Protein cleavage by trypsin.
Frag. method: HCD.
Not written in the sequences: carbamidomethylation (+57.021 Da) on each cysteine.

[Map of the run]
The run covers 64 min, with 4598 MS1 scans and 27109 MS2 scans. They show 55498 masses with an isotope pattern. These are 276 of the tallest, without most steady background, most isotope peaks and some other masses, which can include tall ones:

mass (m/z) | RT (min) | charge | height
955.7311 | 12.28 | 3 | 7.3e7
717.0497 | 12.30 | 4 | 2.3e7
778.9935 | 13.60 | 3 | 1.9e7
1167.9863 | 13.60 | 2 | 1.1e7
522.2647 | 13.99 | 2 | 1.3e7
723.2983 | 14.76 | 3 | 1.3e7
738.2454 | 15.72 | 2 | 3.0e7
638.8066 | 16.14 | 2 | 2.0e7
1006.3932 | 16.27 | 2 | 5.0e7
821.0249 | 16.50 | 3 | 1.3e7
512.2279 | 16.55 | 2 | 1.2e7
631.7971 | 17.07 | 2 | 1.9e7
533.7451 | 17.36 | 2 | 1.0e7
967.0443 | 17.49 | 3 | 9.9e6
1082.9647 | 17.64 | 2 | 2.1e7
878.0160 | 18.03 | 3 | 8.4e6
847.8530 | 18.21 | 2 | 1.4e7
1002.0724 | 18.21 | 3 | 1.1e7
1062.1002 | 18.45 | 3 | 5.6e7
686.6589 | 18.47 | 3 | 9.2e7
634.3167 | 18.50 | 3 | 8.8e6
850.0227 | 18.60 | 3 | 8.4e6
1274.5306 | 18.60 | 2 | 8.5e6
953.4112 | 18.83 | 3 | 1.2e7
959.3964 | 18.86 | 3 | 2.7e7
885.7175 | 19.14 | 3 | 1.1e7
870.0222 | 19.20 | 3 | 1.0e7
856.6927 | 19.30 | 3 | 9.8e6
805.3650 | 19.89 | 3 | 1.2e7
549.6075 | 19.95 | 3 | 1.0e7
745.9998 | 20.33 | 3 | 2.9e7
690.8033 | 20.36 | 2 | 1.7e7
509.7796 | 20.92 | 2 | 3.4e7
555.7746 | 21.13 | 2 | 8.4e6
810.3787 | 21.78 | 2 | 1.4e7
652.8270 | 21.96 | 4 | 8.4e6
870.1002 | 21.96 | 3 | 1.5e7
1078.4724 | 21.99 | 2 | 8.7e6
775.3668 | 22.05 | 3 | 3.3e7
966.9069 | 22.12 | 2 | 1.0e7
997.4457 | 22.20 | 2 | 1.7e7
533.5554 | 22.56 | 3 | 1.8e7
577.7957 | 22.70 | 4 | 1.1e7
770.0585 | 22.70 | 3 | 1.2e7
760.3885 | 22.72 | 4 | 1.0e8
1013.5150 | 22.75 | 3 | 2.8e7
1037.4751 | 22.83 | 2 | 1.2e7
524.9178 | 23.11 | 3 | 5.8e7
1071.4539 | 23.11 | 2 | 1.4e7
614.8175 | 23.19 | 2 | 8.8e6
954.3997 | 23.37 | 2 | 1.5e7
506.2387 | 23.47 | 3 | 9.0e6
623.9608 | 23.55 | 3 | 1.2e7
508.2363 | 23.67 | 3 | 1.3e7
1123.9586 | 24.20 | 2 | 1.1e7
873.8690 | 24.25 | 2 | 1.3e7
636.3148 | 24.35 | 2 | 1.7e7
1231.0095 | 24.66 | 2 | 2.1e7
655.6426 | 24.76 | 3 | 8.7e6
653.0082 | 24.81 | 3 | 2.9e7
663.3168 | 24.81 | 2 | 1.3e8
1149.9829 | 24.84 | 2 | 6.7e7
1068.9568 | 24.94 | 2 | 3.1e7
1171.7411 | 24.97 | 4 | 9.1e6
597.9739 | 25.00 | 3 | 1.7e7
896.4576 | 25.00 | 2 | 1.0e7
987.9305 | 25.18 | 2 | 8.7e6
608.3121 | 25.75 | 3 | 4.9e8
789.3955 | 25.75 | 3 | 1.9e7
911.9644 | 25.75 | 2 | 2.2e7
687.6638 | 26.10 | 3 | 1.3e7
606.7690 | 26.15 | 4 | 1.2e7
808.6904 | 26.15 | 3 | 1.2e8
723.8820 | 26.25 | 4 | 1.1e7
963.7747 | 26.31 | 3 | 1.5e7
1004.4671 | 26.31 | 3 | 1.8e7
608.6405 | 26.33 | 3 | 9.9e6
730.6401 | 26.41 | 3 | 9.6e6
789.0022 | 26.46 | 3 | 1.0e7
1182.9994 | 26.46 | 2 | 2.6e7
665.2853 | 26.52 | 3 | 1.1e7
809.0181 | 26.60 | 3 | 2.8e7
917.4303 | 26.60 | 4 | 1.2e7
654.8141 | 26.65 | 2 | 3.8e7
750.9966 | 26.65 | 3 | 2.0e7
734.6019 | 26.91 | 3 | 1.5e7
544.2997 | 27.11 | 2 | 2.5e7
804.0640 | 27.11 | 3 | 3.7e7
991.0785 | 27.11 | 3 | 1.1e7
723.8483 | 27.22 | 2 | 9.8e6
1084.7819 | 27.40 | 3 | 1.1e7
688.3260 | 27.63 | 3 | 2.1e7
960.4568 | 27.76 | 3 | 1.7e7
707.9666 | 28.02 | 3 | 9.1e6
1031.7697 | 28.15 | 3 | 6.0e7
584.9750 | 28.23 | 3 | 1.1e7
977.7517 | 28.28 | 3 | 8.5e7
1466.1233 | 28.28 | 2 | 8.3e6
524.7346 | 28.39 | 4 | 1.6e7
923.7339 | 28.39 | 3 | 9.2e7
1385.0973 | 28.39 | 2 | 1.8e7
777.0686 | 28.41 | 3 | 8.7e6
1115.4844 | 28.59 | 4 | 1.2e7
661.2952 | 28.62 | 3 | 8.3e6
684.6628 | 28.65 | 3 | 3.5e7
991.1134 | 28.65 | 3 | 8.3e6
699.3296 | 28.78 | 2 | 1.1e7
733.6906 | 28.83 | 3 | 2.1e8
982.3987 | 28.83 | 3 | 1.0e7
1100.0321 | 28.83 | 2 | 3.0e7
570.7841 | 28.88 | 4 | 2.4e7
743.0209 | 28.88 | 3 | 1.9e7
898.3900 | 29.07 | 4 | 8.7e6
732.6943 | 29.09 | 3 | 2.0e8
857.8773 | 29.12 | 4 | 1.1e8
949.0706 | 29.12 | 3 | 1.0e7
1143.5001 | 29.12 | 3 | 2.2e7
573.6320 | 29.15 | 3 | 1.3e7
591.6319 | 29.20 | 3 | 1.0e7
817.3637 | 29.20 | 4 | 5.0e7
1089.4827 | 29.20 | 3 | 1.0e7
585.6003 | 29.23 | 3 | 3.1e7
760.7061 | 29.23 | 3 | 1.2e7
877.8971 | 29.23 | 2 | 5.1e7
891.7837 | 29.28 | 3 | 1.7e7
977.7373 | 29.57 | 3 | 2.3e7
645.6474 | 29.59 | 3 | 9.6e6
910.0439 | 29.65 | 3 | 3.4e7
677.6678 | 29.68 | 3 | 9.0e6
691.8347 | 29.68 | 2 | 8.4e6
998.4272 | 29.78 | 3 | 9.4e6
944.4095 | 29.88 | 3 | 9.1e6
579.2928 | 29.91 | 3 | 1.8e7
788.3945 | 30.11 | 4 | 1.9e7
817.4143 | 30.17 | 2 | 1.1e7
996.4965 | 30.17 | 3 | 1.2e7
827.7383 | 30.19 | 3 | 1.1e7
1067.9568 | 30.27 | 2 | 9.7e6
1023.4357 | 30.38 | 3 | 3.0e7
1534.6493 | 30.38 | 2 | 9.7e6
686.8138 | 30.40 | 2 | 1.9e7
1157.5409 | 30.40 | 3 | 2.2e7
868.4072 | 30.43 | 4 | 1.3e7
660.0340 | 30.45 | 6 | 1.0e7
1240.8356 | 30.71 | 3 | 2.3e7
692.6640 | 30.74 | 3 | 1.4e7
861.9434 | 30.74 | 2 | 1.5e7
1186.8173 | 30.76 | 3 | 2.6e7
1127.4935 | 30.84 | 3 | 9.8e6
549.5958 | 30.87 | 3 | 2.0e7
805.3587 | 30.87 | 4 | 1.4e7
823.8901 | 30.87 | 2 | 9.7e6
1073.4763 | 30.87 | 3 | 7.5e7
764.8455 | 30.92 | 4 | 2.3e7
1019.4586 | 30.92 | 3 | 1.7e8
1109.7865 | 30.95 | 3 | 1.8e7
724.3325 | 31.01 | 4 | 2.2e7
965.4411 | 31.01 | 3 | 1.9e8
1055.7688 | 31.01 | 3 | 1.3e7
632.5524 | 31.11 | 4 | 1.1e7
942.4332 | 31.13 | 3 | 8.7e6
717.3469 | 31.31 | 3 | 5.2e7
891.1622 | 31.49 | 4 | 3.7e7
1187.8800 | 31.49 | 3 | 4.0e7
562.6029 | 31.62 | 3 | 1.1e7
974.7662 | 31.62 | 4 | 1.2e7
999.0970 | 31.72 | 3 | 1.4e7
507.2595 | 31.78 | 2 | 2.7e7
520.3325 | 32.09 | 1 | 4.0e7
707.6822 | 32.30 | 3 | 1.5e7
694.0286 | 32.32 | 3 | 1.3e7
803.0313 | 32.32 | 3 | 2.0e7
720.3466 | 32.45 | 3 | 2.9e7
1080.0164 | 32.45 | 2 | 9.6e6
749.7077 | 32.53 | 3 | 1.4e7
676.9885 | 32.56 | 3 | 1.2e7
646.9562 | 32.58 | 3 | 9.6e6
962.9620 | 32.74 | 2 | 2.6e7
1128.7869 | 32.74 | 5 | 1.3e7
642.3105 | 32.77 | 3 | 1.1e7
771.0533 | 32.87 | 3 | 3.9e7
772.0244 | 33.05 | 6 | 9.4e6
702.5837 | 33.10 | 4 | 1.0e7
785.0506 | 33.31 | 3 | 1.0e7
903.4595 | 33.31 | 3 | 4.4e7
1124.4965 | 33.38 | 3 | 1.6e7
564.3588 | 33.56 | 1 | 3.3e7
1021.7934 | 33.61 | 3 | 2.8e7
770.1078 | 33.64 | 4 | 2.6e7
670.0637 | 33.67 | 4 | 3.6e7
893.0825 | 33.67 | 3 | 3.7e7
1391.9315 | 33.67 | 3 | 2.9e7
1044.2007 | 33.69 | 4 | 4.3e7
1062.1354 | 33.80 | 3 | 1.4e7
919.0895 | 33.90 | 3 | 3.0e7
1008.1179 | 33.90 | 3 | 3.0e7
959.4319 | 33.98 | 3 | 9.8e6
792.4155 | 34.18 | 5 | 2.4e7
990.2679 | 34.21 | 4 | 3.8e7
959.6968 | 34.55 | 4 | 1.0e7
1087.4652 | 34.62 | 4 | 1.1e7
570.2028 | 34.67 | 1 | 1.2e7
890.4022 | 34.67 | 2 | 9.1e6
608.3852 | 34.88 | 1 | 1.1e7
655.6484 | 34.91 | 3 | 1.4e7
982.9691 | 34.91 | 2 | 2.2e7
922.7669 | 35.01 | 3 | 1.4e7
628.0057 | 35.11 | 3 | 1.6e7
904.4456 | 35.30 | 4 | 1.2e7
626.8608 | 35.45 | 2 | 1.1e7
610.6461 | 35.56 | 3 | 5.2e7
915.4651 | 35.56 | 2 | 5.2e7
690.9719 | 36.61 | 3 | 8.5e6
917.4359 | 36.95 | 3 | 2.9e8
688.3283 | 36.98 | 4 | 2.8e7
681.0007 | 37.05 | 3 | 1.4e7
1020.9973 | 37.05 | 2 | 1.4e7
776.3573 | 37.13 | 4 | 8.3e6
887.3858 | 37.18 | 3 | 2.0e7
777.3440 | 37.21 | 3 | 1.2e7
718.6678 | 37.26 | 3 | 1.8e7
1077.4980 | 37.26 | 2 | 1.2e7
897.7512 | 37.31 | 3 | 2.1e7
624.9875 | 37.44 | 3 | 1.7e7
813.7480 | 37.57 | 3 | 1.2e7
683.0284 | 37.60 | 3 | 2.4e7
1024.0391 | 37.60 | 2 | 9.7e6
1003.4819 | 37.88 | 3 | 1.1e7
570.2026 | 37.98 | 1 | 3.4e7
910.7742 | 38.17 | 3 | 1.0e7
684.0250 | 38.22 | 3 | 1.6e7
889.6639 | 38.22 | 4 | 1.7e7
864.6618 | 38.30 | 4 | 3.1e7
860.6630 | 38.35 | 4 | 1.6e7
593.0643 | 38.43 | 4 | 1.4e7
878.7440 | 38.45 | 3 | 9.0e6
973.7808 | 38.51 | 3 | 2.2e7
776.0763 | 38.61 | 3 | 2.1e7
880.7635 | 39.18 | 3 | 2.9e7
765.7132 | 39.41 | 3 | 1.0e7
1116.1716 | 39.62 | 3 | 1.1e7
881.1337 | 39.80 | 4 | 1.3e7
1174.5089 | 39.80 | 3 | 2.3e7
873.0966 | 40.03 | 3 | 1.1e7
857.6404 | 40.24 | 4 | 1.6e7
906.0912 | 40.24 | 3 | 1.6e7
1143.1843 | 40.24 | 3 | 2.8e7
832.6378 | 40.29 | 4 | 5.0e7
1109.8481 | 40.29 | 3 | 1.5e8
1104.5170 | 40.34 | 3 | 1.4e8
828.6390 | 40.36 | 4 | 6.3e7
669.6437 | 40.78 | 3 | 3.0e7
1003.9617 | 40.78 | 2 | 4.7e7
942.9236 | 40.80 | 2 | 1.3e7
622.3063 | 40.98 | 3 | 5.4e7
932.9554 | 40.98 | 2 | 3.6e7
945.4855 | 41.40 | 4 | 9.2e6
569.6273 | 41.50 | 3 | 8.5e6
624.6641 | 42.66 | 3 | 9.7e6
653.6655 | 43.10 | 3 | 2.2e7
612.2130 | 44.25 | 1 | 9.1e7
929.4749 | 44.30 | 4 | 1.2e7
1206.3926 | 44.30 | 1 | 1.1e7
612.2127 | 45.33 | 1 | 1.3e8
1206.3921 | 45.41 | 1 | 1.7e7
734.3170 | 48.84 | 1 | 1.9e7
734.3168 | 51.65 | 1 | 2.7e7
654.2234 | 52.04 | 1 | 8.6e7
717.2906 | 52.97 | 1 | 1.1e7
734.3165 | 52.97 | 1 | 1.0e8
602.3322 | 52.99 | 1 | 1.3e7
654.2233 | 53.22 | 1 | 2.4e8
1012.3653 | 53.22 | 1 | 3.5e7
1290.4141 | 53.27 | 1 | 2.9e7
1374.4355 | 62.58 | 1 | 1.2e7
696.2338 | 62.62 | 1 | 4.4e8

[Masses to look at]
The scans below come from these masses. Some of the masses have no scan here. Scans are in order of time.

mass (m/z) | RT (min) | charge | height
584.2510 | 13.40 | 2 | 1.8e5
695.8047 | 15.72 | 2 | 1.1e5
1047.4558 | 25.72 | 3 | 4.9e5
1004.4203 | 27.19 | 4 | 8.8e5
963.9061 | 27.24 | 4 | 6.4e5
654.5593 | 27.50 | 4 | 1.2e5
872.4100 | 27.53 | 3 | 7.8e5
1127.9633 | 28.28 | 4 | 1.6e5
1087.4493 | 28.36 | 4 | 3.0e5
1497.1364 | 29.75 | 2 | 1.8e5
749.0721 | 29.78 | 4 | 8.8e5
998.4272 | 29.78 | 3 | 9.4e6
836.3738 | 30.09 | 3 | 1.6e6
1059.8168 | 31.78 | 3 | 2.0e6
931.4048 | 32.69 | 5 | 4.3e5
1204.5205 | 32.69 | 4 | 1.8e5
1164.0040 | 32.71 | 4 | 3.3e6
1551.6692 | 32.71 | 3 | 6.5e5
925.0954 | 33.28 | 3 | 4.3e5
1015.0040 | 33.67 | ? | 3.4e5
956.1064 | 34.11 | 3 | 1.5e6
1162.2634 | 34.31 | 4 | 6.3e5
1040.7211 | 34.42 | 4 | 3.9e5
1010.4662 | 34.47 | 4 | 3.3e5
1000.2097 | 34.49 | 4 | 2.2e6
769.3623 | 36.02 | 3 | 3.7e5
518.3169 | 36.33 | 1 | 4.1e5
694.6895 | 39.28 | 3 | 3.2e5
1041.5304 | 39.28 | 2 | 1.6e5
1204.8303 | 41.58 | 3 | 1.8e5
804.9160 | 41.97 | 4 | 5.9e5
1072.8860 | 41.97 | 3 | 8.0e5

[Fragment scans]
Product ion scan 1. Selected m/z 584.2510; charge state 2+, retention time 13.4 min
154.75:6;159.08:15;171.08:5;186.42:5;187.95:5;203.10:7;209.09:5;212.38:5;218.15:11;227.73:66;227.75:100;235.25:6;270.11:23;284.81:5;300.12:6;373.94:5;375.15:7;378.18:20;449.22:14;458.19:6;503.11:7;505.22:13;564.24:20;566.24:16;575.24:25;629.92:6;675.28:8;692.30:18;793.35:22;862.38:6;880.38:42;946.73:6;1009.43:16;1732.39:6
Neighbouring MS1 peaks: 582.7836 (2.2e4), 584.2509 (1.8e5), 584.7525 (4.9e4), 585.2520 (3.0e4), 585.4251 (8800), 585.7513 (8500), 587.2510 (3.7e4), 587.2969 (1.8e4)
ID: GTESTQDACAK (very high, 99%)
Fragment ions:
  880.38 y_8
  575.24 precursor-H2O²⁺
  270.11 b_3-H2O
  793.35 y_7
  378.18 y_3
  564.24 y_5
  692.30 y_6
  1009.43 y_9
  159.08 b_2
  449.22 y_4
  505.22 y_9²⁺
  218.15 y_2
  675.28 y_6-NH3
  375.15 b_4
  862.38 y_8-H2O
  458.19 b_5-H2O

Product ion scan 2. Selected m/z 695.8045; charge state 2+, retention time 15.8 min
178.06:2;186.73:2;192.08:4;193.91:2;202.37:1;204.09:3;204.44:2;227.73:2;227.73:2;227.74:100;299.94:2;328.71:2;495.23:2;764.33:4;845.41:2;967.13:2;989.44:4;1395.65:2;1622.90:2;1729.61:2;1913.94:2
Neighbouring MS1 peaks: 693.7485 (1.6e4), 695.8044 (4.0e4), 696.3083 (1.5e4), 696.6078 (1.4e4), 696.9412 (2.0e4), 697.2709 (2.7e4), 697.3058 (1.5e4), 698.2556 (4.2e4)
ID: SGQEPQPSGSCTR (low, 60%); or anything else (low, 40%)
Fragment ions:
  764.33 y_7
  989.44 y_9
  495.23 y_9²⁺

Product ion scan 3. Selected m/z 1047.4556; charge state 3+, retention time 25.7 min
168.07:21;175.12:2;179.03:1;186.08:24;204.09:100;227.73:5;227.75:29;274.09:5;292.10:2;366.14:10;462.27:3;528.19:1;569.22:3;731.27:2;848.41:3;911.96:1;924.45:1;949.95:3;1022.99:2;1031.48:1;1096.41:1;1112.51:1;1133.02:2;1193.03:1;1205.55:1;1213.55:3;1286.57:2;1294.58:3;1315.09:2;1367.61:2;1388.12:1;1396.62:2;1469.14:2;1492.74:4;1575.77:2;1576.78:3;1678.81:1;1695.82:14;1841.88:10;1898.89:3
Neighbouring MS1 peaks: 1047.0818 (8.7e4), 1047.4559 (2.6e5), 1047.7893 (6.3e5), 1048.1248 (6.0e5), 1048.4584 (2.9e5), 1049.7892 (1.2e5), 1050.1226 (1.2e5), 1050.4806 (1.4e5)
ID: VLTNNPYNDSSLR plus an N-glycan near 1648 Da; its composition is open (high, 90%)
Fragment ions:
  204.09 oxonium HexNAc
  186.08 oxonium HexNAc-H2O
  168.07 oxonium HexNAc-2H2O
  1695.82 Y1
  366.14 oxonium HexHexNAc
  1841.88 Y1+Fuc
  1492.74 Y0
  949.95 Y2²⁺
  848.41 Y1²⁺
  462.27 y_4
  1898.89 Y2
  175.12 y_1
  1022.99 Y2+Fuc²⁺
  528.19 oxonium Hex2HexNAc
  1205.55 b_11
  1031.48 b_9
  1193.03 Y5²⁺

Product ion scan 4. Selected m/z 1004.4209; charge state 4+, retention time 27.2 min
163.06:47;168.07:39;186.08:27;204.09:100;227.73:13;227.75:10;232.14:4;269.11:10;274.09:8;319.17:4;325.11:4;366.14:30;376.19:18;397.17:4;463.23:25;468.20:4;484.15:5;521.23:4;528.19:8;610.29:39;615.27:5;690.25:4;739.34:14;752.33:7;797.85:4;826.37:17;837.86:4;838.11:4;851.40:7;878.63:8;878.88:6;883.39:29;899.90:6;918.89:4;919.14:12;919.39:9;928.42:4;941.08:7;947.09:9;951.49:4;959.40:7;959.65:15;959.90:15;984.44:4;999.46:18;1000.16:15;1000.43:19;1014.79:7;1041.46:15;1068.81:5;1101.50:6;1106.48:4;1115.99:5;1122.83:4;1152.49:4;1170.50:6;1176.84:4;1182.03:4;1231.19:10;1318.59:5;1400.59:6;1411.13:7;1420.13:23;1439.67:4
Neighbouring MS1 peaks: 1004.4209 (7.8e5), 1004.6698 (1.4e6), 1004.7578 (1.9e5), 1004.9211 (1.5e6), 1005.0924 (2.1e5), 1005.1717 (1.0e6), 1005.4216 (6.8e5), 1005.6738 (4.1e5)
ID: MHQAFHVNATVTEEGTGSEFSGSGR with an N-glycan of about 1378 Da, composition not settled (high, 90%)
Fragment ions:
  204.09 oxonium HexNAc
  168.07 oxonium HexNAc-2H2O
  610.29 y_6
  366.14 oxonium HexHexNAc
  883.39 y_9
  186.08 oxonium HexNAc-H2O
  463.23 y_5
  1420.13 Y1²⁺
  376.19 y_4
  826.37 y_8
  1041.46 y_11
  739.34 y_7
  269.11 b_2
  947.09 Y1³⁺
  528.19 oxonium Hex2HexNAc
  851.40 b_7
  752.33 b_6
  1014.79 Y2³⁺
  1170.50 y_12
  1400.59 y_14
  1068.81 Y3³⁺
  1318.59 Y0²⁺
  615.27 b_5
  397.17 b_3
  1176.84 Y5³⁺
  984.44 y_10
  1122.83 Y4³⁺
  232.14 y_2
  1152.49 y_12-H2O
  468.20 b_4
  319.17 y_3
  521.23 y_11²⁺

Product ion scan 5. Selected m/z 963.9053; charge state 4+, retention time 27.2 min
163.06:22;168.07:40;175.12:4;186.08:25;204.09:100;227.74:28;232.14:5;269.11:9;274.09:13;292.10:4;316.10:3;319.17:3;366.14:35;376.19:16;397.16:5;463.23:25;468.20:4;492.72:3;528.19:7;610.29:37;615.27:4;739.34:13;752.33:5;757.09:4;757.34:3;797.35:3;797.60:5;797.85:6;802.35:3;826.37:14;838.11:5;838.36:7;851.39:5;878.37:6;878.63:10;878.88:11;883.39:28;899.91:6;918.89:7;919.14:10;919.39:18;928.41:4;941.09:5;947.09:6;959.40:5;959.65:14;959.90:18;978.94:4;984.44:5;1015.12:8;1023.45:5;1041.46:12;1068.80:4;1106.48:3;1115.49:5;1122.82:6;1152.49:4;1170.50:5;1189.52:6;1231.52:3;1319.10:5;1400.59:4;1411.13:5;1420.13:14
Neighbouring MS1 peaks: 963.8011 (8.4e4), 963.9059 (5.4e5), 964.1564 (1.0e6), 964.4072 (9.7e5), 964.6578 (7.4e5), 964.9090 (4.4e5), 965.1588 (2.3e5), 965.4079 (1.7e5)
ID: MHQAFHVNATVTEEGTGSEFSGSGR with an N-glycan of about 1216 Da, composition not settled (high, 90%)
Fragment ions:
  204.09 oxonium HexNAc
  168.07 oxonium HexNAc-2H2O
  610.29 y_6
  366.14 oxonium HexHexNAc
  883.39 y_9
  186.08 oxonium HexNAc-H2O
  463.23 y_5
  376.19 y_4
  826.37 y_8
  1420.13 Y1²⁺
  739.34 y_7
  1041.46 y_11
  269.11 b_2
  528.19 oxonium Hex2HexNAc
  947.09 Y1³⁺
  1122.82 Y4³⁺
  984.44 y_10
  1170.50 y_12
  752.33 b_6
  232.14 y_2
  851.39 b_7
  1023.45 y_11-H2O
  397.16 b_3
  1068.80 Y3³⁺
  468.20 b_4
  1400.59 y_14
  175.12 y_1
  615.27 b_5
  1152.49 y_12-H2O
  319.17 y_3
  492.72 y_10²⁺
  802.35 b_23³⁺

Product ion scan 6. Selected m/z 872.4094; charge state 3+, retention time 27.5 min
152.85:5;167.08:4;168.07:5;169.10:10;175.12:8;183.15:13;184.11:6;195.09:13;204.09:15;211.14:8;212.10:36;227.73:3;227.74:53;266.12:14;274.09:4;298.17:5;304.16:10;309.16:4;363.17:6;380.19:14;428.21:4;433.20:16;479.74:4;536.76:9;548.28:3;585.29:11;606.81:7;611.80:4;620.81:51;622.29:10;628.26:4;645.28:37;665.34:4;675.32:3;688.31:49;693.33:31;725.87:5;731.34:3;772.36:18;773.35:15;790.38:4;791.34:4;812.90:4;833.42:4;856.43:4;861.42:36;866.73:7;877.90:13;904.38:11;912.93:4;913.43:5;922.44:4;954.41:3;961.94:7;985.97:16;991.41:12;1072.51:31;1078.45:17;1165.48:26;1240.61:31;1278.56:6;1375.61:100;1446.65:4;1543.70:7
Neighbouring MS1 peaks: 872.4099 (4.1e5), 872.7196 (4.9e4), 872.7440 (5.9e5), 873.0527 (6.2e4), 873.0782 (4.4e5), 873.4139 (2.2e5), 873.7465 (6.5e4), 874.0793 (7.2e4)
ID: GHAPSTAAPAPNPAPLSSSMQPDEER (very high, 99%)
Fragment ions:
  1375.61 y_12
  620.81 b_14²⁺
  688.31 y_12²⁺
  645.28 y_5
  861.42 b_10
  212.10 PN internal
  693.33 b_8
  1240.61 b_14
  1072.51 b_12
  1165.48 y_10
  772.36 y_14²⁺
  1078.45 y_9
  433.20 y_3
  985.97 b_21²⁺
  773.35 y_6
  266.12 b_3
  380.19 PAPN internal
  877.90 y_16²⁺
  195.09 b_2
  183.15 PL-CO internal
  991.41 y_8
  904.38 y_7
  585.29 b_13²⁺
  304.16 y_2
  622.29 b_7
  169.10 AP internal
  536.76 b_12²⁺
  175.12 y_1
  211.14 PL internal
  866.73 precursor-NH3³⁺
  961.94 y_18²⁺
  1543.70 y_14
  184.11 PN-CO internal
  1278.56 y_11
  298.17 PLS internal
  913.43 y_17²⁺
  725.87 b_16²⁺
  628.26 y_5-NH3
  428.21 PSTAA internal
  611.80 b_14-H2O²⁺
  309.16 PNP internal
  790.38 b_9
  479.74 b_11²⁺
  1446.65 y_13
  812.90 b_18²⁺
  912.93 b_20-H2O²⁺
  665.34 a_8
  856.43 b_19²⁺
  675.32 b_8-H2O
  548.28 PAPNPA internal

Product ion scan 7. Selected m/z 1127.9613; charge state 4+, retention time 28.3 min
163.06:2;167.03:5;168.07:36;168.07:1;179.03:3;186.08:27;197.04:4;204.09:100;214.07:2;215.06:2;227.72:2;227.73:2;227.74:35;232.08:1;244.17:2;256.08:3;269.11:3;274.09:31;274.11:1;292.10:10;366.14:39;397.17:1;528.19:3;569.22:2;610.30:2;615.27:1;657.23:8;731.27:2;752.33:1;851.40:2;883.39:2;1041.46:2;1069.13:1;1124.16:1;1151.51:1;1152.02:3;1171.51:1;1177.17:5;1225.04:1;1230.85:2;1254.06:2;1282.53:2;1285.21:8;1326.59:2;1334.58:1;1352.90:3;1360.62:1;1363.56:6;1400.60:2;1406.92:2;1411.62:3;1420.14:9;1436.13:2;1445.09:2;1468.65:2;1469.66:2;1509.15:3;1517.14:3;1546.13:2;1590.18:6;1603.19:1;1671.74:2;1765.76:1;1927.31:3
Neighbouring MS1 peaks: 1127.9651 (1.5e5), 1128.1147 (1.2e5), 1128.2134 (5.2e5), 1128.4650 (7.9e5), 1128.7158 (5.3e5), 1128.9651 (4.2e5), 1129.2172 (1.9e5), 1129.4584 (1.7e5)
ID: unknown

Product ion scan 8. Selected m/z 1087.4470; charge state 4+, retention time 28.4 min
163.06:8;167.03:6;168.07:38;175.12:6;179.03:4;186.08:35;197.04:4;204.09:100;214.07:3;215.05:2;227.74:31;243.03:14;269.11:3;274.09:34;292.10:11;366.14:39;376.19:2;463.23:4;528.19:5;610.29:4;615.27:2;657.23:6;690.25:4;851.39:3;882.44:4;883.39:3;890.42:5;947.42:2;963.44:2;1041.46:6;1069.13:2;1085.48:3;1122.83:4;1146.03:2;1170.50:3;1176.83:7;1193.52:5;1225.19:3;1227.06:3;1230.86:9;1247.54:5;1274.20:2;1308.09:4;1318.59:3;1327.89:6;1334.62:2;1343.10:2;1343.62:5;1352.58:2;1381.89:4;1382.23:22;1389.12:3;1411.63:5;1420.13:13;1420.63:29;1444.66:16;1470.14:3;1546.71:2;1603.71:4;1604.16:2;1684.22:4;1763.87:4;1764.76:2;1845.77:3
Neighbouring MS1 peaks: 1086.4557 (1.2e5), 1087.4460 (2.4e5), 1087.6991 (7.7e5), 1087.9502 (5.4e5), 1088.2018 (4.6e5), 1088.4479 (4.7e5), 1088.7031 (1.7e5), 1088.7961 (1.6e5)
ID: MHQAFHVN[Glycan:HexNAc3Hex5NeuAc1]ATVTEEGTGSEFSGSGR (high, 90%)
Fragment ions:
  204.09 oxonium HexNAc
  366.14 oxonium HexHexNAc
  168.07 oxonium HexNAc-2H2O
  186.08 oxonium HexNAc-H2O
  274.09 oxonium NeuAc-H2O
  1420.63 Y1²⁺ 13C
  1420.13 Y1²⁺
  292.10 oxonium NeuAc
  1176.83 Y5³⁺
  175.12 y_1
  1041.46 y_11
  657.23 oxonium HexHexNAcNeuAc
  528.19 oxonium Hex2HexNAc
  1122.83 Y4³⁺
  610.29 y_6
  463.23 y_5
  1170.50 y_12
  269.11 b_2
  1318.59 Y0²⁺
  883.39 y_9
  851.39 b_7
  1764.76 Y5²⁺
  376.19 y_4
  615.27 b_5
  947.42 b_8-H2O

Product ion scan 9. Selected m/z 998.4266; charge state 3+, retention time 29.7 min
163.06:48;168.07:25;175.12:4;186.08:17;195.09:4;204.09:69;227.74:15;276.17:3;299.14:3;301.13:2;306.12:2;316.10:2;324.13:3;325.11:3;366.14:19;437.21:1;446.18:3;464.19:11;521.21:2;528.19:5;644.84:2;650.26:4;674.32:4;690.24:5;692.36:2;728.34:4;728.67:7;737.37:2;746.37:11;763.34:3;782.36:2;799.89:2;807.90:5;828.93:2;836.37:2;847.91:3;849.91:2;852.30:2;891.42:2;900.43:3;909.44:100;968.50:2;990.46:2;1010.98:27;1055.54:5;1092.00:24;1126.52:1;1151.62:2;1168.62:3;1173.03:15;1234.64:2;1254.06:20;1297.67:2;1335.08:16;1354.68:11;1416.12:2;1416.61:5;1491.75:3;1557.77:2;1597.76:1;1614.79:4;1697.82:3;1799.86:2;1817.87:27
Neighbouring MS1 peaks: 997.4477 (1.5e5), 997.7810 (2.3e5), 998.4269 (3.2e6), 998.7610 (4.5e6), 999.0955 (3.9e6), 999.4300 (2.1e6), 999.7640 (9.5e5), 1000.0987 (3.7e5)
ID: YYHGELSYLN[Glycan:HexNAc2Hex6]VTR (high, 90%)
Fragment ions:
  909.44 Y1²⁺
  204.09 oxonium HexNAc
  1817.87 Y1
  1010.98 Y2²⁺
  168.07 oxonium HexNAc-2H2O
  1092.00 Y3²⁺
  1254.06 Y5²⁺
  366.14 oxonium HexHexNAc
  186.08 oxonium HexNAc-H2O
  1173.03 Y4²⁺
  464.19 b_3
  728.67 Y3³⁺ 13C
  528.19 oxonium Hex2HexNAc
  807.90 Y0²⁺
  728.34 Y3³⁺
  650.26 b_5
  195.09 HG internal
  1614.79 Y0
  674.32 Y2³⁺
  175.12 y_1
  299.14 a_2
  276.17 y_2
  446.18 b_3-H2O
  324.13 HGE internal
  763.34 b_6
  782.36 Y4³⁺
  521.21 b_4
  836.37 Y5³⁺
  301.13 YH internal
  306.12 HGE-H2O internal
  644.84 y_11²⁺
  437.21 HGEL internal
  1126.52 b_9

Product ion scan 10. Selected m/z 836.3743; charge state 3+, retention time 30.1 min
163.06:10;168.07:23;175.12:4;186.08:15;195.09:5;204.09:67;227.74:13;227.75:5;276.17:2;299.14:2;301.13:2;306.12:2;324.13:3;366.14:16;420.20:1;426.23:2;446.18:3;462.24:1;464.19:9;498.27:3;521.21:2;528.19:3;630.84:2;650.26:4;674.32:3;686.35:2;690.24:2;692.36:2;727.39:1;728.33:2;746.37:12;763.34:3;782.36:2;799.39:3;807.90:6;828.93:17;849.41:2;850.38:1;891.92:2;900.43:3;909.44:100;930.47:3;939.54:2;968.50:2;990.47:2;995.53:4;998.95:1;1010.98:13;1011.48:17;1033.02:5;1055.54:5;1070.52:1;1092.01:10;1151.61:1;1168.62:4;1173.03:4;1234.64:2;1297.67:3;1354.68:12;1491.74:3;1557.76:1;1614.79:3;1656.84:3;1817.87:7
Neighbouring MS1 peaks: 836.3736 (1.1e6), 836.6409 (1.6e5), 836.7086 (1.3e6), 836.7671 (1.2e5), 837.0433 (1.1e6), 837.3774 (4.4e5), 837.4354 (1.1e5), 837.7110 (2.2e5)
ID: YYHGELSYLN[Glycan:HexNAc2Hex3]VTR (high, 90%)
Fragment ions:
  909.44 Y1²⁺
  204.09 oxonium HexNAc
  168.07 oxonium HexNAc-2H2O
  1011.48 Y2²⁺ 13C
  366.14 oxonium HexHexNAc
  186.08 oxonium HexNAc-H2O
  1010.98 Y2²⁺
  1092.01 Y3²⁺
  464.19 b_3
  1817.87 Y1
  807.90 Y0²⁺
  195.09 HG internal
  1173.03 Y4²⁺
  650.26 b_5
  175.12 y_1
  528.19 oxonium Hex2HexNAc
  674.32 Y2³⁺
  324.13 HGE internal
  446.18 b_3-H2O
  1614.79 Y0
  763.34 b_6
  299.14 a_2
  728.33 Y3³⁺
  276.17 y_2
  301.13 YH internal
  306.12 HGE-H2O internal
  521.21 b_4
  782.36 Y4³⁺
  1151.61 y_10
  850.38 b_7

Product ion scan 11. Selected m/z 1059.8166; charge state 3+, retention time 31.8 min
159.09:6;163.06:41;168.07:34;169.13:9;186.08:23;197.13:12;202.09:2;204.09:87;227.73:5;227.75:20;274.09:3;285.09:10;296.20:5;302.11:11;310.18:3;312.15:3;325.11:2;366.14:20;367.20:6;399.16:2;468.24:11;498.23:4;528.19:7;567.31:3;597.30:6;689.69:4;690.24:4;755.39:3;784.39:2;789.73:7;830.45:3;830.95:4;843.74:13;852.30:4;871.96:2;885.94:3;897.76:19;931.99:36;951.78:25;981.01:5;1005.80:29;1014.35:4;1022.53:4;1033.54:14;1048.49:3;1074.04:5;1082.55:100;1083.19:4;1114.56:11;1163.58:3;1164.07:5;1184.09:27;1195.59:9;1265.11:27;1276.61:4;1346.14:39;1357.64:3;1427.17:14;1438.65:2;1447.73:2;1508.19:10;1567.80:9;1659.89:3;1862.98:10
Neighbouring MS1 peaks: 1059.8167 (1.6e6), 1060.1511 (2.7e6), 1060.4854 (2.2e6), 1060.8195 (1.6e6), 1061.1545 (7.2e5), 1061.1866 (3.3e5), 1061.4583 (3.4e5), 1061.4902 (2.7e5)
ID: WDPVVPLRNESTVTGYK, glycosylated (about 1216 Da of glycan, composition uncertain) (high, 90%)
Fragment ions:
  1082.55 Y1²⁺
  204.09 oxonium HexNAc
  1346.14 Y4²⁺
  168.07 oxonium HexNAc-2H2O
  1265.11 Y3²⁺
  1184.09 Y2²⁺
  951.78 Y5³⁺
  186.08 oxonium HexNAc-H2O
  366.14 oxonium HexHexNAc
  897.76 Y4³⁺
  1427.17 Y5²⁺
  843.74 Y3³⁺
  197.13 PV internal
  302.11 b_2
  468.24 y_4
  169.13 PV-CO internal
  528.19 oxonium Hex2HexNAc
  789.73 Y2³⁺
  597.30 b_5
  367.20 y_3
  159.09 W immonium
  296.20 PVV internal
  981.01 Y0²⁺
  830.95 y_15²⁺ 13C
  498.23 b_4
  1659.89 y_15
  830.45 y_15²⁺
  755.39 y_7
  310.18 y_2
  567.31 y_5
  312.15 DPV internal
  399.16 b_3

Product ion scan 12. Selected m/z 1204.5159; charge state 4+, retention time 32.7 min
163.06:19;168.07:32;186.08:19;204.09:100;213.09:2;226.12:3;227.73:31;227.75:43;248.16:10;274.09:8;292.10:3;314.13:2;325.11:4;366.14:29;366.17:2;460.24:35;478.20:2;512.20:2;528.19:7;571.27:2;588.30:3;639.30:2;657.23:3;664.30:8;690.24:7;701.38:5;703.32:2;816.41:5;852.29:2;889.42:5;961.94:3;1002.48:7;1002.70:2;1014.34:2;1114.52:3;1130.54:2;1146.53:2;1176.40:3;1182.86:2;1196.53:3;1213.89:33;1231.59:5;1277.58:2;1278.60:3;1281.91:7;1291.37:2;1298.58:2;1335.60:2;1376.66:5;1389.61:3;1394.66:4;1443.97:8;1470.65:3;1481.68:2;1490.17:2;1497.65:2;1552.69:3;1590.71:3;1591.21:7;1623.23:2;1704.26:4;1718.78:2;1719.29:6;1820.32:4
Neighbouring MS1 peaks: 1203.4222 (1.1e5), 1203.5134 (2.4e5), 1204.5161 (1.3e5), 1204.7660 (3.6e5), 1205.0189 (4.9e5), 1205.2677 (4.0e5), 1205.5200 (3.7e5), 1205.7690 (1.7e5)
ID: VSPDHQPQPQYVSYNQSSYTQWDLQPDTK, glycosylated (about 1378 Da of glycan, composition uncertain) (high, 90%)
Fragment ions:
  204.09 oxonium HexNAc
  460.24 y_4
  1213.89 Y1³⁺
  168.07 oxonium HexNAc-2H2O
  366.14 oxonium HexHexNAc
  186.08 oxonium HexNAc-H2O
  248.16 y_2
  664.30 b_6
  528.19 oxonium Hex2HexNAc
  1002.48 y_8
  1719.29 Y0²⁺ 13C
  889.42 b_8
  701.38 y_6
  816.41 y_7
  1376.66 b_12
  1231.59 y_10
  1820.32 Y1²⁺
  1394.66 y_11
  1389.61 Y4³⁺
  1114.52 b_10
  1278.60 b_11 13C
  588.30 y_5
  226.12 QP internal
  1130.54 y_9
  478.20 PDHQ internal
  1481.68 y_12
  639.30 b_11²⁺
  1718.78 Y0²⁺
  314.13 PDT internal
  213.09 PD internal
  1335.60 Y3³⁺
  703.32 PDHQPQ internal
  571.27 y_5-NH3
  1277.58 b_11

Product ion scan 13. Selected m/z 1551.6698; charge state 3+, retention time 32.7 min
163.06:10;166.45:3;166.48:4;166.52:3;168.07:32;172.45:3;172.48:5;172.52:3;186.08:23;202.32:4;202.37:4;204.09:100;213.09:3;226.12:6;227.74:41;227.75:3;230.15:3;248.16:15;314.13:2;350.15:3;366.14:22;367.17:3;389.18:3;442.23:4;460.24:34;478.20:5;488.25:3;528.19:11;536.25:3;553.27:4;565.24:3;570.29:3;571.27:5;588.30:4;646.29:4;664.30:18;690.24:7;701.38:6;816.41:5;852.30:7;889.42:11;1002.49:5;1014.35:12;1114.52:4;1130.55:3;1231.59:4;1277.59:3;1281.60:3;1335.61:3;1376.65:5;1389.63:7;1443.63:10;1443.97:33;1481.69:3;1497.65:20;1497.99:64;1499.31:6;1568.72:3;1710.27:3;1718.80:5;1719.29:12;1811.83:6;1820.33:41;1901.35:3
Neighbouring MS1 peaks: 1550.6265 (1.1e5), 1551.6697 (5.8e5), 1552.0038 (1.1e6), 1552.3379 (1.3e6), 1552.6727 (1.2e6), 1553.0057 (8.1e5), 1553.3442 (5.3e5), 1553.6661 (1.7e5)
ID: VSPDHQPQPQYVSYN[Glycan:HexNAc2Hex5]QSSYTQWDLQPDTK (high, 90%)
Fragment ions:
  204.09 oxonium HexNAc
  1820.33 Y1²⁺
  460.24 y_4
  1443.97 Y5³⁺ 13C
  168.07 oxonium HexNAc-2H2O
  186.08 oxonium HexNAc-H2O
  366.14 oxonium HexHexNAc
  664.30 b_6
  248.16 y_2
  528.19 oxonium Hex2HexNAc
  889.42 b_8
  1443.63 Y5³⁺
  1389.63 Y4³⁺
  701.38 y_6
  226.12 QP internal
  571.27 y_5-NH3
  1718.80 Y0²⁺
  1376.65 b_12
  816.41 y_7
  478.20 PDHQ internal
  1002.49 y_8
  588.30 y_5
  1231.59 y_10
  442.23 y_4-H2O
  646.29 b_6-H2O
  1114.52 b_10
  213.09 PD internal
  536.25 b_5
  570.29 y_5-H2O
  389.18 PQY internal
  1277.59 b_11
  488.25 PQYV internal
  1568.72 y_13
  1130.55 y_9
  350.15 PDH internal
  1481.69 y_12
  230.15 y_2-H2O
  314.13 PDT internal

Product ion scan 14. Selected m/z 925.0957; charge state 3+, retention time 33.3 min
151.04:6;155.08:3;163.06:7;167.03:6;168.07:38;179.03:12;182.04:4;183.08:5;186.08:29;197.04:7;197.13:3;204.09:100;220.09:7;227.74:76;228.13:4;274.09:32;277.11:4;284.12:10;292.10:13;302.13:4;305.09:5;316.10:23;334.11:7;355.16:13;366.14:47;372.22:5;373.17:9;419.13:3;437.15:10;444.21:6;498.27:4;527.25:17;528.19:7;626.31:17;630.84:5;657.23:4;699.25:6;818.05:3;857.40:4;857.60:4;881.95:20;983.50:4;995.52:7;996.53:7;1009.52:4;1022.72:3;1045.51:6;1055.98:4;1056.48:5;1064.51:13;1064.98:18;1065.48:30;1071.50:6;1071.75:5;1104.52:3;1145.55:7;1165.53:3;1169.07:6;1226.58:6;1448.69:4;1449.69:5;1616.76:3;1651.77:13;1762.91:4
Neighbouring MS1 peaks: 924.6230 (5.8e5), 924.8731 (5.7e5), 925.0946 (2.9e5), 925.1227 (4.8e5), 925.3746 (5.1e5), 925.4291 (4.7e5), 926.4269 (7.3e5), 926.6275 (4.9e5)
ID: LNQATVTSNRPGLFYGQCSEICGSN (low, 60%); or anything else (low, 40%)
Fragment ions:
  437.15 y_4
  220.09 y_2
  1169.07 b_21²⁺
  277.11 y_3
  228.13 b_2
  419.13 y_4-H2O

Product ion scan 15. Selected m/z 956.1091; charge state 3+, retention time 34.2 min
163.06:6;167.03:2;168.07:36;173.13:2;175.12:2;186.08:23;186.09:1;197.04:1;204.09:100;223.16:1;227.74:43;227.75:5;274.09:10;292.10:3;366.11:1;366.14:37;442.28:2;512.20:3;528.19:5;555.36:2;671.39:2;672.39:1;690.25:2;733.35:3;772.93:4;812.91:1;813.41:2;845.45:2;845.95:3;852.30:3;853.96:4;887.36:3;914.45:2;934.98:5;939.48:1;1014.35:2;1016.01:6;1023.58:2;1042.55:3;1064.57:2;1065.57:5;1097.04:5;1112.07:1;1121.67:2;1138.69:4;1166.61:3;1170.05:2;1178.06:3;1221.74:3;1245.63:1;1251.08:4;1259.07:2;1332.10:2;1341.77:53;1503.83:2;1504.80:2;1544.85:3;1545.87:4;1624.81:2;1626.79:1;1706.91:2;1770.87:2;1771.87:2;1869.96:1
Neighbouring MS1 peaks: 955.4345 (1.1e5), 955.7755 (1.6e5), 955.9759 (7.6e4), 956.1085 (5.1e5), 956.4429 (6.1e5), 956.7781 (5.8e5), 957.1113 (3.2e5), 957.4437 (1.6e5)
ID: ANATLLLGPLR carrying about 1728 Da of N-glycan of unsettled composition (high, 90%)
Fragment ions:
  204.09 oxonium HexNAc
  1341.77 Y1
  366.14 oxonium HexHexNAc
  168.07 oxonium HexNAc-2H2O
  186.08 oxonium HexNAc-H2O
  1016.01 Y5²⁺
  934.98 Y4²⁺
  528.19 oxonium Hex2HexNAc
  1545.87 Y2 13C
  772.93 Y2²⁺
  1138.69 Y0
  853.96 Y3²⁺
  512.20 oxonium HexHexNAcFuc
  1544.85 Y2
  845.95 Y2+Fuc²⁺
  442.28 y_4
  671.39 Y1²⁺
  175.12 y_1
  555.36 y_5
  1706.91 Y3
  186.09 b_2

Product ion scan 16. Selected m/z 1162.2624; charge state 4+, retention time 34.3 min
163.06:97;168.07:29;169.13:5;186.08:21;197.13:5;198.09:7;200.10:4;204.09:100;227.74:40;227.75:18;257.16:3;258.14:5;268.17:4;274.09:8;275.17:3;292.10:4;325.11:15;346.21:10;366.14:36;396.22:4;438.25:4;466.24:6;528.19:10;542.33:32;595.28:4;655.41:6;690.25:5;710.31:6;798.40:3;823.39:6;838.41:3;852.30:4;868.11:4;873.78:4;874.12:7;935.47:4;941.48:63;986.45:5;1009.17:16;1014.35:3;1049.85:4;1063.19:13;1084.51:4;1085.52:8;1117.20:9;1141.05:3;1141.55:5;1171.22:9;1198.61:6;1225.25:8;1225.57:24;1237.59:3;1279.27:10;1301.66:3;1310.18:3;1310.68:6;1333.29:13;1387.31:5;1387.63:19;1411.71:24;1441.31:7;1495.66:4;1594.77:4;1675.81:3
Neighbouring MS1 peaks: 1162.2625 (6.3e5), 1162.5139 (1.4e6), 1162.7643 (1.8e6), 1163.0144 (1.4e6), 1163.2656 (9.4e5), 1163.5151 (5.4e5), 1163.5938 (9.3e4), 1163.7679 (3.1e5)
ID: GSALHEDIYVLHDNGTLEIPVAQK carrying about 2027 Da of N-glycan of unsettled composition (high, 90%)
Fragment ions:
  204.09 oxonium HexNAc
  941.48 Y1³⁺
  366.14 oxonium HexHexNAc
  542.33 y_5
  168.07 oxonium HexNAc-2H2O
  1411.71 Y1²⁺
  186.08 oxonium HexNAc-H2O
  1009.17 Y2³⁺
  1063.19 Y3³⁺
  528.19 oxonium Hex2HexNAc
  346.21 y_3
  1171.22 Y5³⁺
  1117.20 Y4³⁺
  1085.52 b_10
  874.12 Y0³⁺ 13C
  198.09 b_3-H2O
  1310.68 Y0²⁺ 13C
  823.39 b_8
  1198.61 b_11
  466.24 b_5
  710.31 b_7
  655.41 y_6
  258.14 y_2-NH3
  197.13 PV internal
  986.45 b_9
  169.13 PV-CO internal
  268.17 PVA internal
  595.28 b_6
  396.22 PVAQ internal
  438.25 a_5
  873.78 Y0³⁺
  200.10 AQ internal
  257.16 y_2-H2O
  275.17 y_2
  1310.18 Y0²⁺

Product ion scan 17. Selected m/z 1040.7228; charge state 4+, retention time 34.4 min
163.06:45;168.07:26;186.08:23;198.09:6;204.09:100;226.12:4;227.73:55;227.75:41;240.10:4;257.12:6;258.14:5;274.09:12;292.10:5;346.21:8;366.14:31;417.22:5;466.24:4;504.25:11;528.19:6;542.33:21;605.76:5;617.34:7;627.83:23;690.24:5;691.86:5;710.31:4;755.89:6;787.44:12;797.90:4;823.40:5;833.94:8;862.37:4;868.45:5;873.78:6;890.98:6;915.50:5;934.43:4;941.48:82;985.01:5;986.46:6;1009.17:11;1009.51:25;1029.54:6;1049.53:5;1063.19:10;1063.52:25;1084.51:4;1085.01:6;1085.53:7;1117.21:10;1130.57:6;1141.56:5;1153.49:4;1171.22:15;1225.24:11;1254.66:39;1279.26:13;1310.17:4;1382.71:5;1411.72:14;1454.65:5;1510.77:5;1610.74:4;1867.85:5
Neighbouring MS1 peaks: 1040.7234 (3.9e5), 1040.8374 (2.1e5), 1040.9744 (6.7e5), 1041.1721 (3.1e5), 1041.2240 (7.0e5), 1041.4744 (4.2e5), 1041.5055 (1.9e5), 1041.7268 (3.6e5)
ID: GSALHEDIYVLHDNGTLEIPVAQK plus an N-glycan near 1541 Da; its composition is open (high, 90%)
Fragment ions:
  204.09 oxonium HexNAc
  941.48 Y1³⁺
  366.14 oxonium HexHexNAc
  168.07 oxonium HexNAc-2H2O
  1063.52 Y3³⁺ 13C
  1009.51 Y2³⁺ 13C
  186.08 oxonium HexNAc-H2O
  542.33 y_5
  1171.22 Y5³⁺
  1411.72 Y1²⁺
  1009.17 Y2³⁺
  1063.19 Y3³⁺
  1117.21 Y4³⁺
  346.21 y_3
  1085.53 b_10
  528.19 oxonium Hex2HexNAc
  873.78 Y0³⁺
  198.09 b_3-H2O
  986.46 b_9
  823.40 b_8
  258.14 y_2-NH3
  710.31 b_7
  1310.17 Y0²⁺
  466.24 b_5

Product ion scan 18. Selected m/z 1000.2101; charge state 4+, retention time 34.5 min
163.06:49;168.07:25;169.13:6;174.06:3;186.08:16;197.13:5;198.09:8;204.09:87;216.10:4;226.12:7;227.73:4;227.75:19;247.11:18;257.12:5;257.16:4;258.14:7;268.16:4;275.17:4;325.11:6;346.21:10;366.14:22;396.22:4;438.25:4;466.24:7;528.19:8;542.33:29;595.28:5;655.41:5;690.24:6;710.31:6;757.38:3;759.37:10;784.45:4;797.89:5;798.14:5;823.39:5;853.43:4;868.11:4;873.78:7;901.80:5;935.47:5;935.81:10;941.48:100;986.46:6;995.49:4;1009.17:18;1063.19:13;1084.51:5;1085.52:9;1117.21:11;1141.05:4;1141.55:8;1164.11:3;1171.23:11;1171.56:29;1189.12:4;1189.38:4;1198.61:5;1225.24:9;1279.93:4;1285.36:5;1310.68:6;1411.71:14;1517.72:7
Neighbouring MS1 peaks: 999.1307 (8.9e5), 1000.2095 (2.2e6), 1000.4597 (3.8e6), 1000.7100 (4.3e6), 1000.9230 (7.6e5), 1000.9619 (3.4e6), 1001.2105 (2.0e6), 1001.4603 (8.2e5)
ID: GSALHEDIYVLHDN[Glycan:HexNAc2Hex6]GTLEIPVAQK (high, 90%)
Fragment ions:
  941.48 Y1³⁺
  204.09 oxonium HexNAc
  542.33 y_5
  1171.56 Y5³⁺ 13C
  168.07 oxonium HexNAc-2H2O
  366.14 oxonium HexHexNAc
  1009.17 Y2³⁺
  186.08 oxonium HexNAc-H2O
  1411.71 Y1²⁺
  1063.19 Y3³⁺
  1171.23 Y5³⁺
  1117.21 Y4³⁺
  346.21 y_3
  1085.52 b_10
  528.19 oxonium Hex2HexNAc
  198.09 b_3-H2O
  873.78 Y0³⁺
  258.14 y_2-NH3
  466.24 b_5
  986.46 b_9
  710.31 b_7
  169.13 PV-CO internal
  823.39 b_8
  197.13 PV internal
  655.41 y_6
  1198.61 b_11
  595.28 b_6
  275.17 y_2
  396.22 PVAQ internal
  438.25 a_5
  784.45 y_7
  257.16 y_2-H2O
  268.16 PVA internal
  216.10 b_3

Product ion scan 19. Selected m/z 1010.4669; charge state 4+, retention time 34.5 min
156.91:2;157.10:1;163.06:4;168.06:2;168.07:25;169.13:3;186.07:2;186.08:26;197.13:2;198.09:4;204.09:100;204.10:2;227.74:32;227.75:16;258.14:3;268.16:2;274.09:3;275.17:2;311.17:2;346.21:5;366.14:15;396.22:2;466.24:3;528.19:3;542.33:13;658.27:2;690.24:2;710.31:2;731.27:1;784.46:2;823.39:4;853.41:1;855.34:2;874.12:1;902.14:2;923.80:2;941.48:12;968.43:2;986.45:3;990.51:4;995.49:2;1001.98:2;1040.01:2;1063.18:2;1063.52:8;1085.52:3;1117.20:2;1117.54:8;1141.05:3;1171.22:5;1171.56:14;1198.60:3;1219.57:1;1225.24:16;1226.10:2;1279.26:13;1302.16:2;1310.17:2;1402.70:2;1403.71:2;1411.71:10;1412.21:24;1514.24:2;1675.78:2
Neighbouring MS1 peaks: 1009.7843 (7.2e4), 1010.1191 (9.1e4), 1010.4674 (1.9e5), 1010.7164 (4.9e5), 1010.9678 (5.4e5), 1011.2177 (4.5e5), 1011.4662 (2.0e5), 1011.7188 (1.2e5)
ID: GSALHEDIYVLHDNGTLEIPVAQK plus an N-glycan near 1420 Da; its composition is open (high, 90%)
Fragment ions:
  204.09 oxonium HexNAc
  186.08 oxonium HexNAc-H2O
  168.07 oxonium HexNAc-2H2O
  1412.21 Y1²⁺ 13C
  366.14 oxonium HexHexNAc
  1171.56 Y5³⁺ 13C
  542.33 y_5
  941.48 Y1³⁺
  1411.71 Y1²⁺
  346.21 y_3
  1171.22 Y5³⁺
  198.09 b_3-H2O
  823.39 b_8
  258.14 y_2-NH3
  528.19 oxonium Hex2HexNAc
  986.45 b_9
  169.13 PV-CO internal
  1085.52 b_10
  1198.60 b_11
  466.24 b_5
  275.17 y_2
  1403.71 y_13-H2O
  197.13 PV internal
  268.16 PVA internal
  710.31 b_7
  1310.17 Y0²⁺
  1063.18 Y3³⁺
  1117.20 Y4³⁺
  784.46 y_7
  968.43 b_9-H2O
  396.22 PVAQ internal
  311.17 b_4-H2O

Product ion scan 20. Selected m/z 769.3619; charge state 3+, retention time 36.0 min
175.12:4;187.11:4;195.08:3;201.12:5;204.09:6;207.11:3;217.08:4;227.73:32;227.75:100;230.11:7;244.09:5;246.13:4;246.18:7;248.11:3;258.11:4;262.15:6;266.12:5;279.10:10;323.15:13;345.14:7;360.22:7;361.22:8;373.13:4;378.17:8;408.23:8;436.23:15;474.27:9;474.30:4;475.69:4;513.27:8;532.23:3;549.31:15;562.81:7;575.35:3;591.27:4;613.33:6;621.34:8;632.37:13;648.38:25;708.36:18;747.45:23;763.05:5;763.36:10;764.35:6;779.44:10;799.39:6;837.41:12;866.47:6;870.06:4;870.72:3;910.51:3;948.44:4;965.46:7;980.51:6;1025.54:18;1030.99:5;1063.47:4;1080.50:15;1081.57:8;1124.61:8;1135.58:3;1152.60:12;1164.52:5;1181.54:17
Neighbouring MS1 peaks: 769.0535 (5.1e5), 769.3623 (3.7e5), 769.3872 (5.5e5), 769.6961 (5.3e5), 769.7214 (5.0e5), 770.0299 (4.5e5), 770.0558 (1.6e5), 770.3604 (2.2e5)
ID: TQDSGTYQCIATNSFGTIVSR (very high, 99%)
Fragment ions:
  632.37 y_6
  1152.60 y_11
  779.44 y_7
  1081.57 y_10
  361.22 y_3
  230.11 b_2
  345.14 b_3
  980.51 y_9
  262.15 y_2
  866.47 y_8
  175.12 y_1
  474.30 y_4
  575.35 y_5
  1135.58 y_11-NH3
Likely also present: GAHGIIVVYDVTDQESFNNVK, charge 3, m/z 769.05; its peaks: y_2 246.18, b_3 266.12, b_4 323.15, y_3 360.22, b_5 436.23, y_4 474.27, b_6 549.31, y_5 621.34, b_7 648.38, y_6 708.36, b_8 747.45, y_7 837.41, b_9 910.51, y_8 965.46, b_10 1025.54, y_9 1080.50, b_11 1124.61, y_10 1181.54

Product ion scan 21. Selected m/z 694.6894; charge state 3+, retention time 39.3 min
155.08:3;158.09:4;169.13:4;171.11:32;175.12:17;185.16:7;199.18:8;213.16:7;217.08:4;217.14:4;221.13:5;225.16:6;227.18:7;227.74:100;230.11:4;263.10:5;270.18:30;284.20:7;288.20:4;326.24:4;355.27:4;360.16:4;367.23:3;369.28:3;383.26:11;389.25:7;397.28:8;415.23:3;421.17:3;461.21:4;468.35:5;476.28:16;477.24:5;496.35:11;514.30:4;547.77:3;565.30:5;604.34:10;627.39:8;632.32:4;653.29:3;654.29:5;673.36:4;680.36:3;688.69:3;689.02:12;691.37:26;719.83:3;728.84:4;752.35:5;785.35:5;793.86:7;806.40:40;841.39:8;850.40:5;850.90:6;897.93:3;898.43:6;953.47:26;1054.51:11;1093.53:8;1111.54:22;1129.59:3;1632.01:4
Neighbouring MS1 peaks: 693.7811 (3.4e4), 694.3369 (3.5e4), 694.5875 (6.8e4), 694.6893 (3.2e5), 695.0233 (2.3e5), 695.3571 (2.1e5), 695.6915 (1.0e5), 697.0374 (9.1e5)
ID: VAVLLMDTQGTFDSQSTLR (very high, 99%)
Fragment ions:
  806.40 y_7
  171.11 b_2
  270.18 b_3
  953.47 y_8
  691.37 y_6
  1111.54 y_10
  175.12 y_1
  476.28 y_4
  689.02 precursor-NH3³⁺
  383.26 b_4
  496.35 b_5
  1054.51 y_9
  604.34 y_5
  397.28 AVLL internal
  1093.53 y_10-H2O
  627.39 b_6
  841.39 y_15-H2O²⁺
  199.18 LL-CO internal
  185.16 VL-CO internal
  227.18 LL internal
  389.25 y_3
  213.16 VL internal
  284.20 AVL internal
  793.86 y_14²⁺
  850.90 y_15²⁺ 13C
  898.43 y_16-NH3²⁺
  477.24 y_8²⁺
  785.35 y_14-NH3²⁺
  850.40 y_15²⁺
  468.35 a_5
  263.10 FD internal
  355.27 a_4
  217.08 DT internal
  326.24 VLL internal
  230.11 TQ internal
  158.09 y_1-NH3
  673.36 y_6-H2O
  461.21 LMDT internal
  360.16 LMD internal
  288.20 y_2
  897.93 y_16-H2O²⁺
  1129.59 b_11
  688.69 precursor-H2O³⁺
  421.17 GTFD internal

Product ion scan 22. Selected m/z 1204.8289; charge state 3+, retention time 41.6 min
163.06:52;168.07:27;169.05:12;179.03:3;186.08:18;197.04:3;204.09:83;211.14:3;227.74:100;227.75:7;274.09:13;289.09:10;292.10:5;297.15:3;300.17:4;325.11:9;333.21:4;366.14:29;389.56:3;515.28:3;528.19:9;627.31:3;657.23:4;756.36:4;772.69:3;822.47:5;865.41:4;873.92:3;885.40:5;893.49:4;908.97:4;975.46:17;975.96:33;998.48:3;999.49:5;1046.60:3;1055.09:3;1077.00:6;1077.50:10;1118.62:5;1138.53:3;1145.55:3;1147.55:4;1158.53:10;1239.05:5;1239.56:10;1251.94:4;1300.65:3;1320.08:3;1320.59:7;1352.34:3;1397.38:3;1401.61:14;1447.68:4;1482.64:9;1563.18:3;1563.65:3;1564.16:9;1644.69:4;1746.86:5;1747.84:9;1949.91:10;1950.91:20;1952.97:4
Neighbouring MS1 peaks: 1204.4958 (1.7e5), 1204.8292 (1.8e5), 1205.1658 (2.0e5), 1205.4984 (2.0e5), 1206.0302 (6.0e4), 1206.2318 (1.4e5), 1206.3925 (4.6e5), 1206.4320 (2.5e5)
ID: LWNSTFLEEYMSVK with an N-glycan of about 1865 Da, composition not settled, taking the precursor as the M+1 isotope peak (high, 90%)
Fragment ions:
  204.09 oxonium HexNAc
  975.96 Y1²⁺ 13C
  366.14 oxonium HexHexNAc
  168.07 oxonium HexNAc-2H2O
  1950.91 Y1 13C
  186.08 oxonium HexNAc-H2O
  975.46 Y1²⁺
  1077.50 Y2²⁺ 13C
  1239.56 Y4²⁺ 13C
  1949.91 Y1
  528.19 oxonium Hex2HexNAc
  1320.59 Y5²⁺ 13C
  1077.00 Y2²⁺
  1746.86 Y0
  885.40 y_7
  1239.05 Y4²⁺
  756.36 y_6
  300.17 b_2
  1447.68 y_12
  333.21 y_3
  998.48 y_8
  627.31 y_5
  1145.55 y_9
  1320.08 Y5²⁺
  873.92 Y0²⁺

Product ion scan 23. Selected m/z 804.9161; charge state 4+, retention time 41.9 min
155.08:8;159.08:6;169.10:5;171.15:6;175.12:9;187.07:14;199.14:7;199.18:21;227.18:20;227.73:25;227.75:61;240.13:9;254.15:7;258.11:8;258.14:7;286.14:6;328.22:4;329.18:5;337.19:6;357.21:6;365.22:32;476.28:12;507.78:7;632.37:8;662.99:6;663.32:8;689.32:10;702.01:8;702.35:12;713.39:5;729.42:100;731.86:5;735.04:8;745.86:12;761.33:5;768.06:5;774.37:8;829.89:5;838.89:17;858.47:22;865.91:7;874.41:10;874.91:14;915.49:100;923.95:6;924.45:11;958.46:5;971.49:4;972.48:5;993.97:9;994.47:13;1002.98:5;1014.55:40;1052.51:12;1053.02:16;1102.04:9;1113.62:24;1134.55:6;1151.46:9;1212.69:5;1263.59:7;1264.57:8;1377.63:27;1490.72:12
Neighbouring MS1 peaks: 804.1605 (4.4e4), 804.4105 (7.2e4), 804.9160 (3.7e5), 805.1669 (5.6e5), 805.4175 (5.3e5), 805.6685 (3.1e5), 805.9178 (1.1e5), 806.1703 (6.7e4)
ID: ILTVEDHYYEGGIGEAVSAVVVGEPGVTVTR (very high, 99%)
Fragment ions:
  729.42 y_7
  915.49 y_9
  1014.55 y_10
  365.22 y_7²⁺
  1377.63 b_12
  1113.62 y_11
  858.47 y_8
  199.18 a_2
  227.18 b_2
  838.89 b_15²⁺
  1053.02 b_20²⁺ 13C
  874.91 b_16²⁺ 13C
  187.07 EG internal
  994.47 b_19-H2O²⁺ 13C
  1490.72 b_13
  476.28 y_4
  745.86 b_13²⁺
  1052.51 b_20²⁺
  924.45 b_17²⁺ 13C
  689.32 b_12²⁺
  874.41 b_16²⁺
  993.97 b_19-H2O²⁺
  175.12 y_1
  1102.04 b_21²⁺
  240.13 AVS-H2O internal
  155.08 PG internal
  632.37 y_6
  774.37 b_14²⁺
  258.11 GEA internal
  1263.59 b_10
  258.14 AVS internal
  254.15 PGV internal
  199.14 VV internal
  507.78 y_10²⁺
  1134.55 b_9
  357.21 VSAV internal
  923.95 b_17²⁺
  286.14 VGE internal
  171.15 VV-CO internal
  159.08 SA internal
  829.89 b_15-H2O²⁺
  958.46 b_18-H2O²⁺
  972.48 b_8 13C
  1002.98 b_19²⁺
  1212.69 y_12
  329.18 AVSA internal
  328.22 b_3
  971.49 b_8

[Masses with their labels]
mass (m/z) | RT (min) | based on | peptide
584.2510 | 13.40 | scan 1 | GTESTQDACAK
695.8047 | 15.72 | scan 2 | SGQEPQPSGSCTR (uncertain)
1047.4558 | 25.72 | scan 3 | VLTNNPYNDSSLR plus an N-glycan near 1648 Da; its composition is open
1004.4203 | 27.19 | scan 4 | MHQAFHVNATVTEEGTGSEFSGSGR plus an N-glycan near 1378 Da; its composition is open
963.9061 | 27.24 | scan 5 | MHQAFHVNATVTEEGTGSEFSGSGR, glycosylated (about 1216 Da of glycan, composition uncertain)
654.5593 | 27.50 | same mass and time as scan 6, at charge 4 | GHAPSTAAPAPNPAPLSSSMQPDEER
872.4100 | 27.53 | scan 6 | GHAPSTAAPAPNPAPLSSSMQPDEER
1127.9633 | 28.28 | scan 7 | unassigned
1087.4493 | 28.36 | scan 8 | MHQAFHVN[Glycan:HexNAc3Hex5NeuAc1]ATVTEEGTGSEFSGSGR
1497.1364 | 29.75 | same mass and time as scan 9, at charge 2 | YYHGELSYLN[Glycan:HexNAc2Hex6]VTR
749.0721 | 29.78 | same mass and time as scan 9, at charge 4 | YYHGELSYLN[Glycan:HexNAc2Hex6]VTR
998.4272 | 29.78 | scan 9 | YYHGELSYLN[Glycan:HexNAc2Hex6]VTR
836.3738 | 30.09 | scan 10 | YYHGELSYLN[Glycan:HexNAc2Hex3]VTR
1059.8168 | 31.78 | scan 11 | WDPVVPLRNESTVTGYK plus an N-glycan near 1216 Da; its composition is open
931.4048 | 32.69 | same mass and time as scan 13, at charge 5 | VSPDHQPQPQYVSYN[Glycan:HexNAc2Hex5]QSSYTQWDLQPDTK
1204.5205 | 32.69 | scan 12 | VSPDHQPQPQYVSYNQSSYTQWDLQPDTK with an N-glycan of about 1378 Da, composition not settled
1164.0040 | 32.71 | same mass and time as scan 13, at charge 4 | VSPDHQPQPQYVSYN[Glycan:HexNAc2Hex5]QSSYTQWDLQPDTK
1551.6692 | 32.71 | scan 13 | VSPDHQPQPQYVSYN[Glycan:HexNAc2Hex5]QSSYTQWDLQPDTK
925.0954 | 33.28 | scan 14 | LNQATVTSNRPGLFYGQCSEICGSN (uncertain)
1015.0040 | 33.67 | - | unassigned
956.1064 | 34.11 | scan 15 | ANATLLLGPLR plus an N-glycan near 1728 Da; its composition is open
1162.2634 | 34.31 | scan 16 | GSALHEDIYVLHDNGTLEIPVAQK plus an N-glycan near 2027 Da; its composition is open
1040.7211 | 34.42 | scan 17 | GSALHEDIYVLHDNGTLEIPVAQK plus an N-glycan near 1541 Da; its composition is open
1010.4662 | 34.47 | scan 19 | GSALHEDIYVLHDNGTLEIPVAQK with an N-glycan of about 1420 Da, composition not settled
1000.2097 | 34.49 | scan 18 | GSALHEDIYVLHDN[Glycan:HexNAc2Hex6]GTLEIPVAQK
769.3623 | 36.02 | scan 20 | TQDSGTYQCIATNSFGTIVSR
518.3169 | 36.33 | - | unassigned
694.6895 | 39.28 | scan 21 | VAVLLMDTQGTFDSQSTLR
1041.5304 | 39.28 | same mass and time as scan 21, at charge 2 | VAVLLMDTQGTFDSQSTLR
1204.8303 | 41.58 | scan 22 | LWNSTFLEEYMSVK carrying about 1865 Da of N-glycan of unsettled composition, taking the precursor as the M+1 isotope peak
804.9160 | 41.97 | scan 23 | ILTVEDHYYEGGIGEAVSAVVVGEPGVTVTR
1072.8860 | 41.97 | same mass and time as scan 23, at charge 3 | ILTVEDHYYEGGIGEAVSAVVVGEPGVTVTR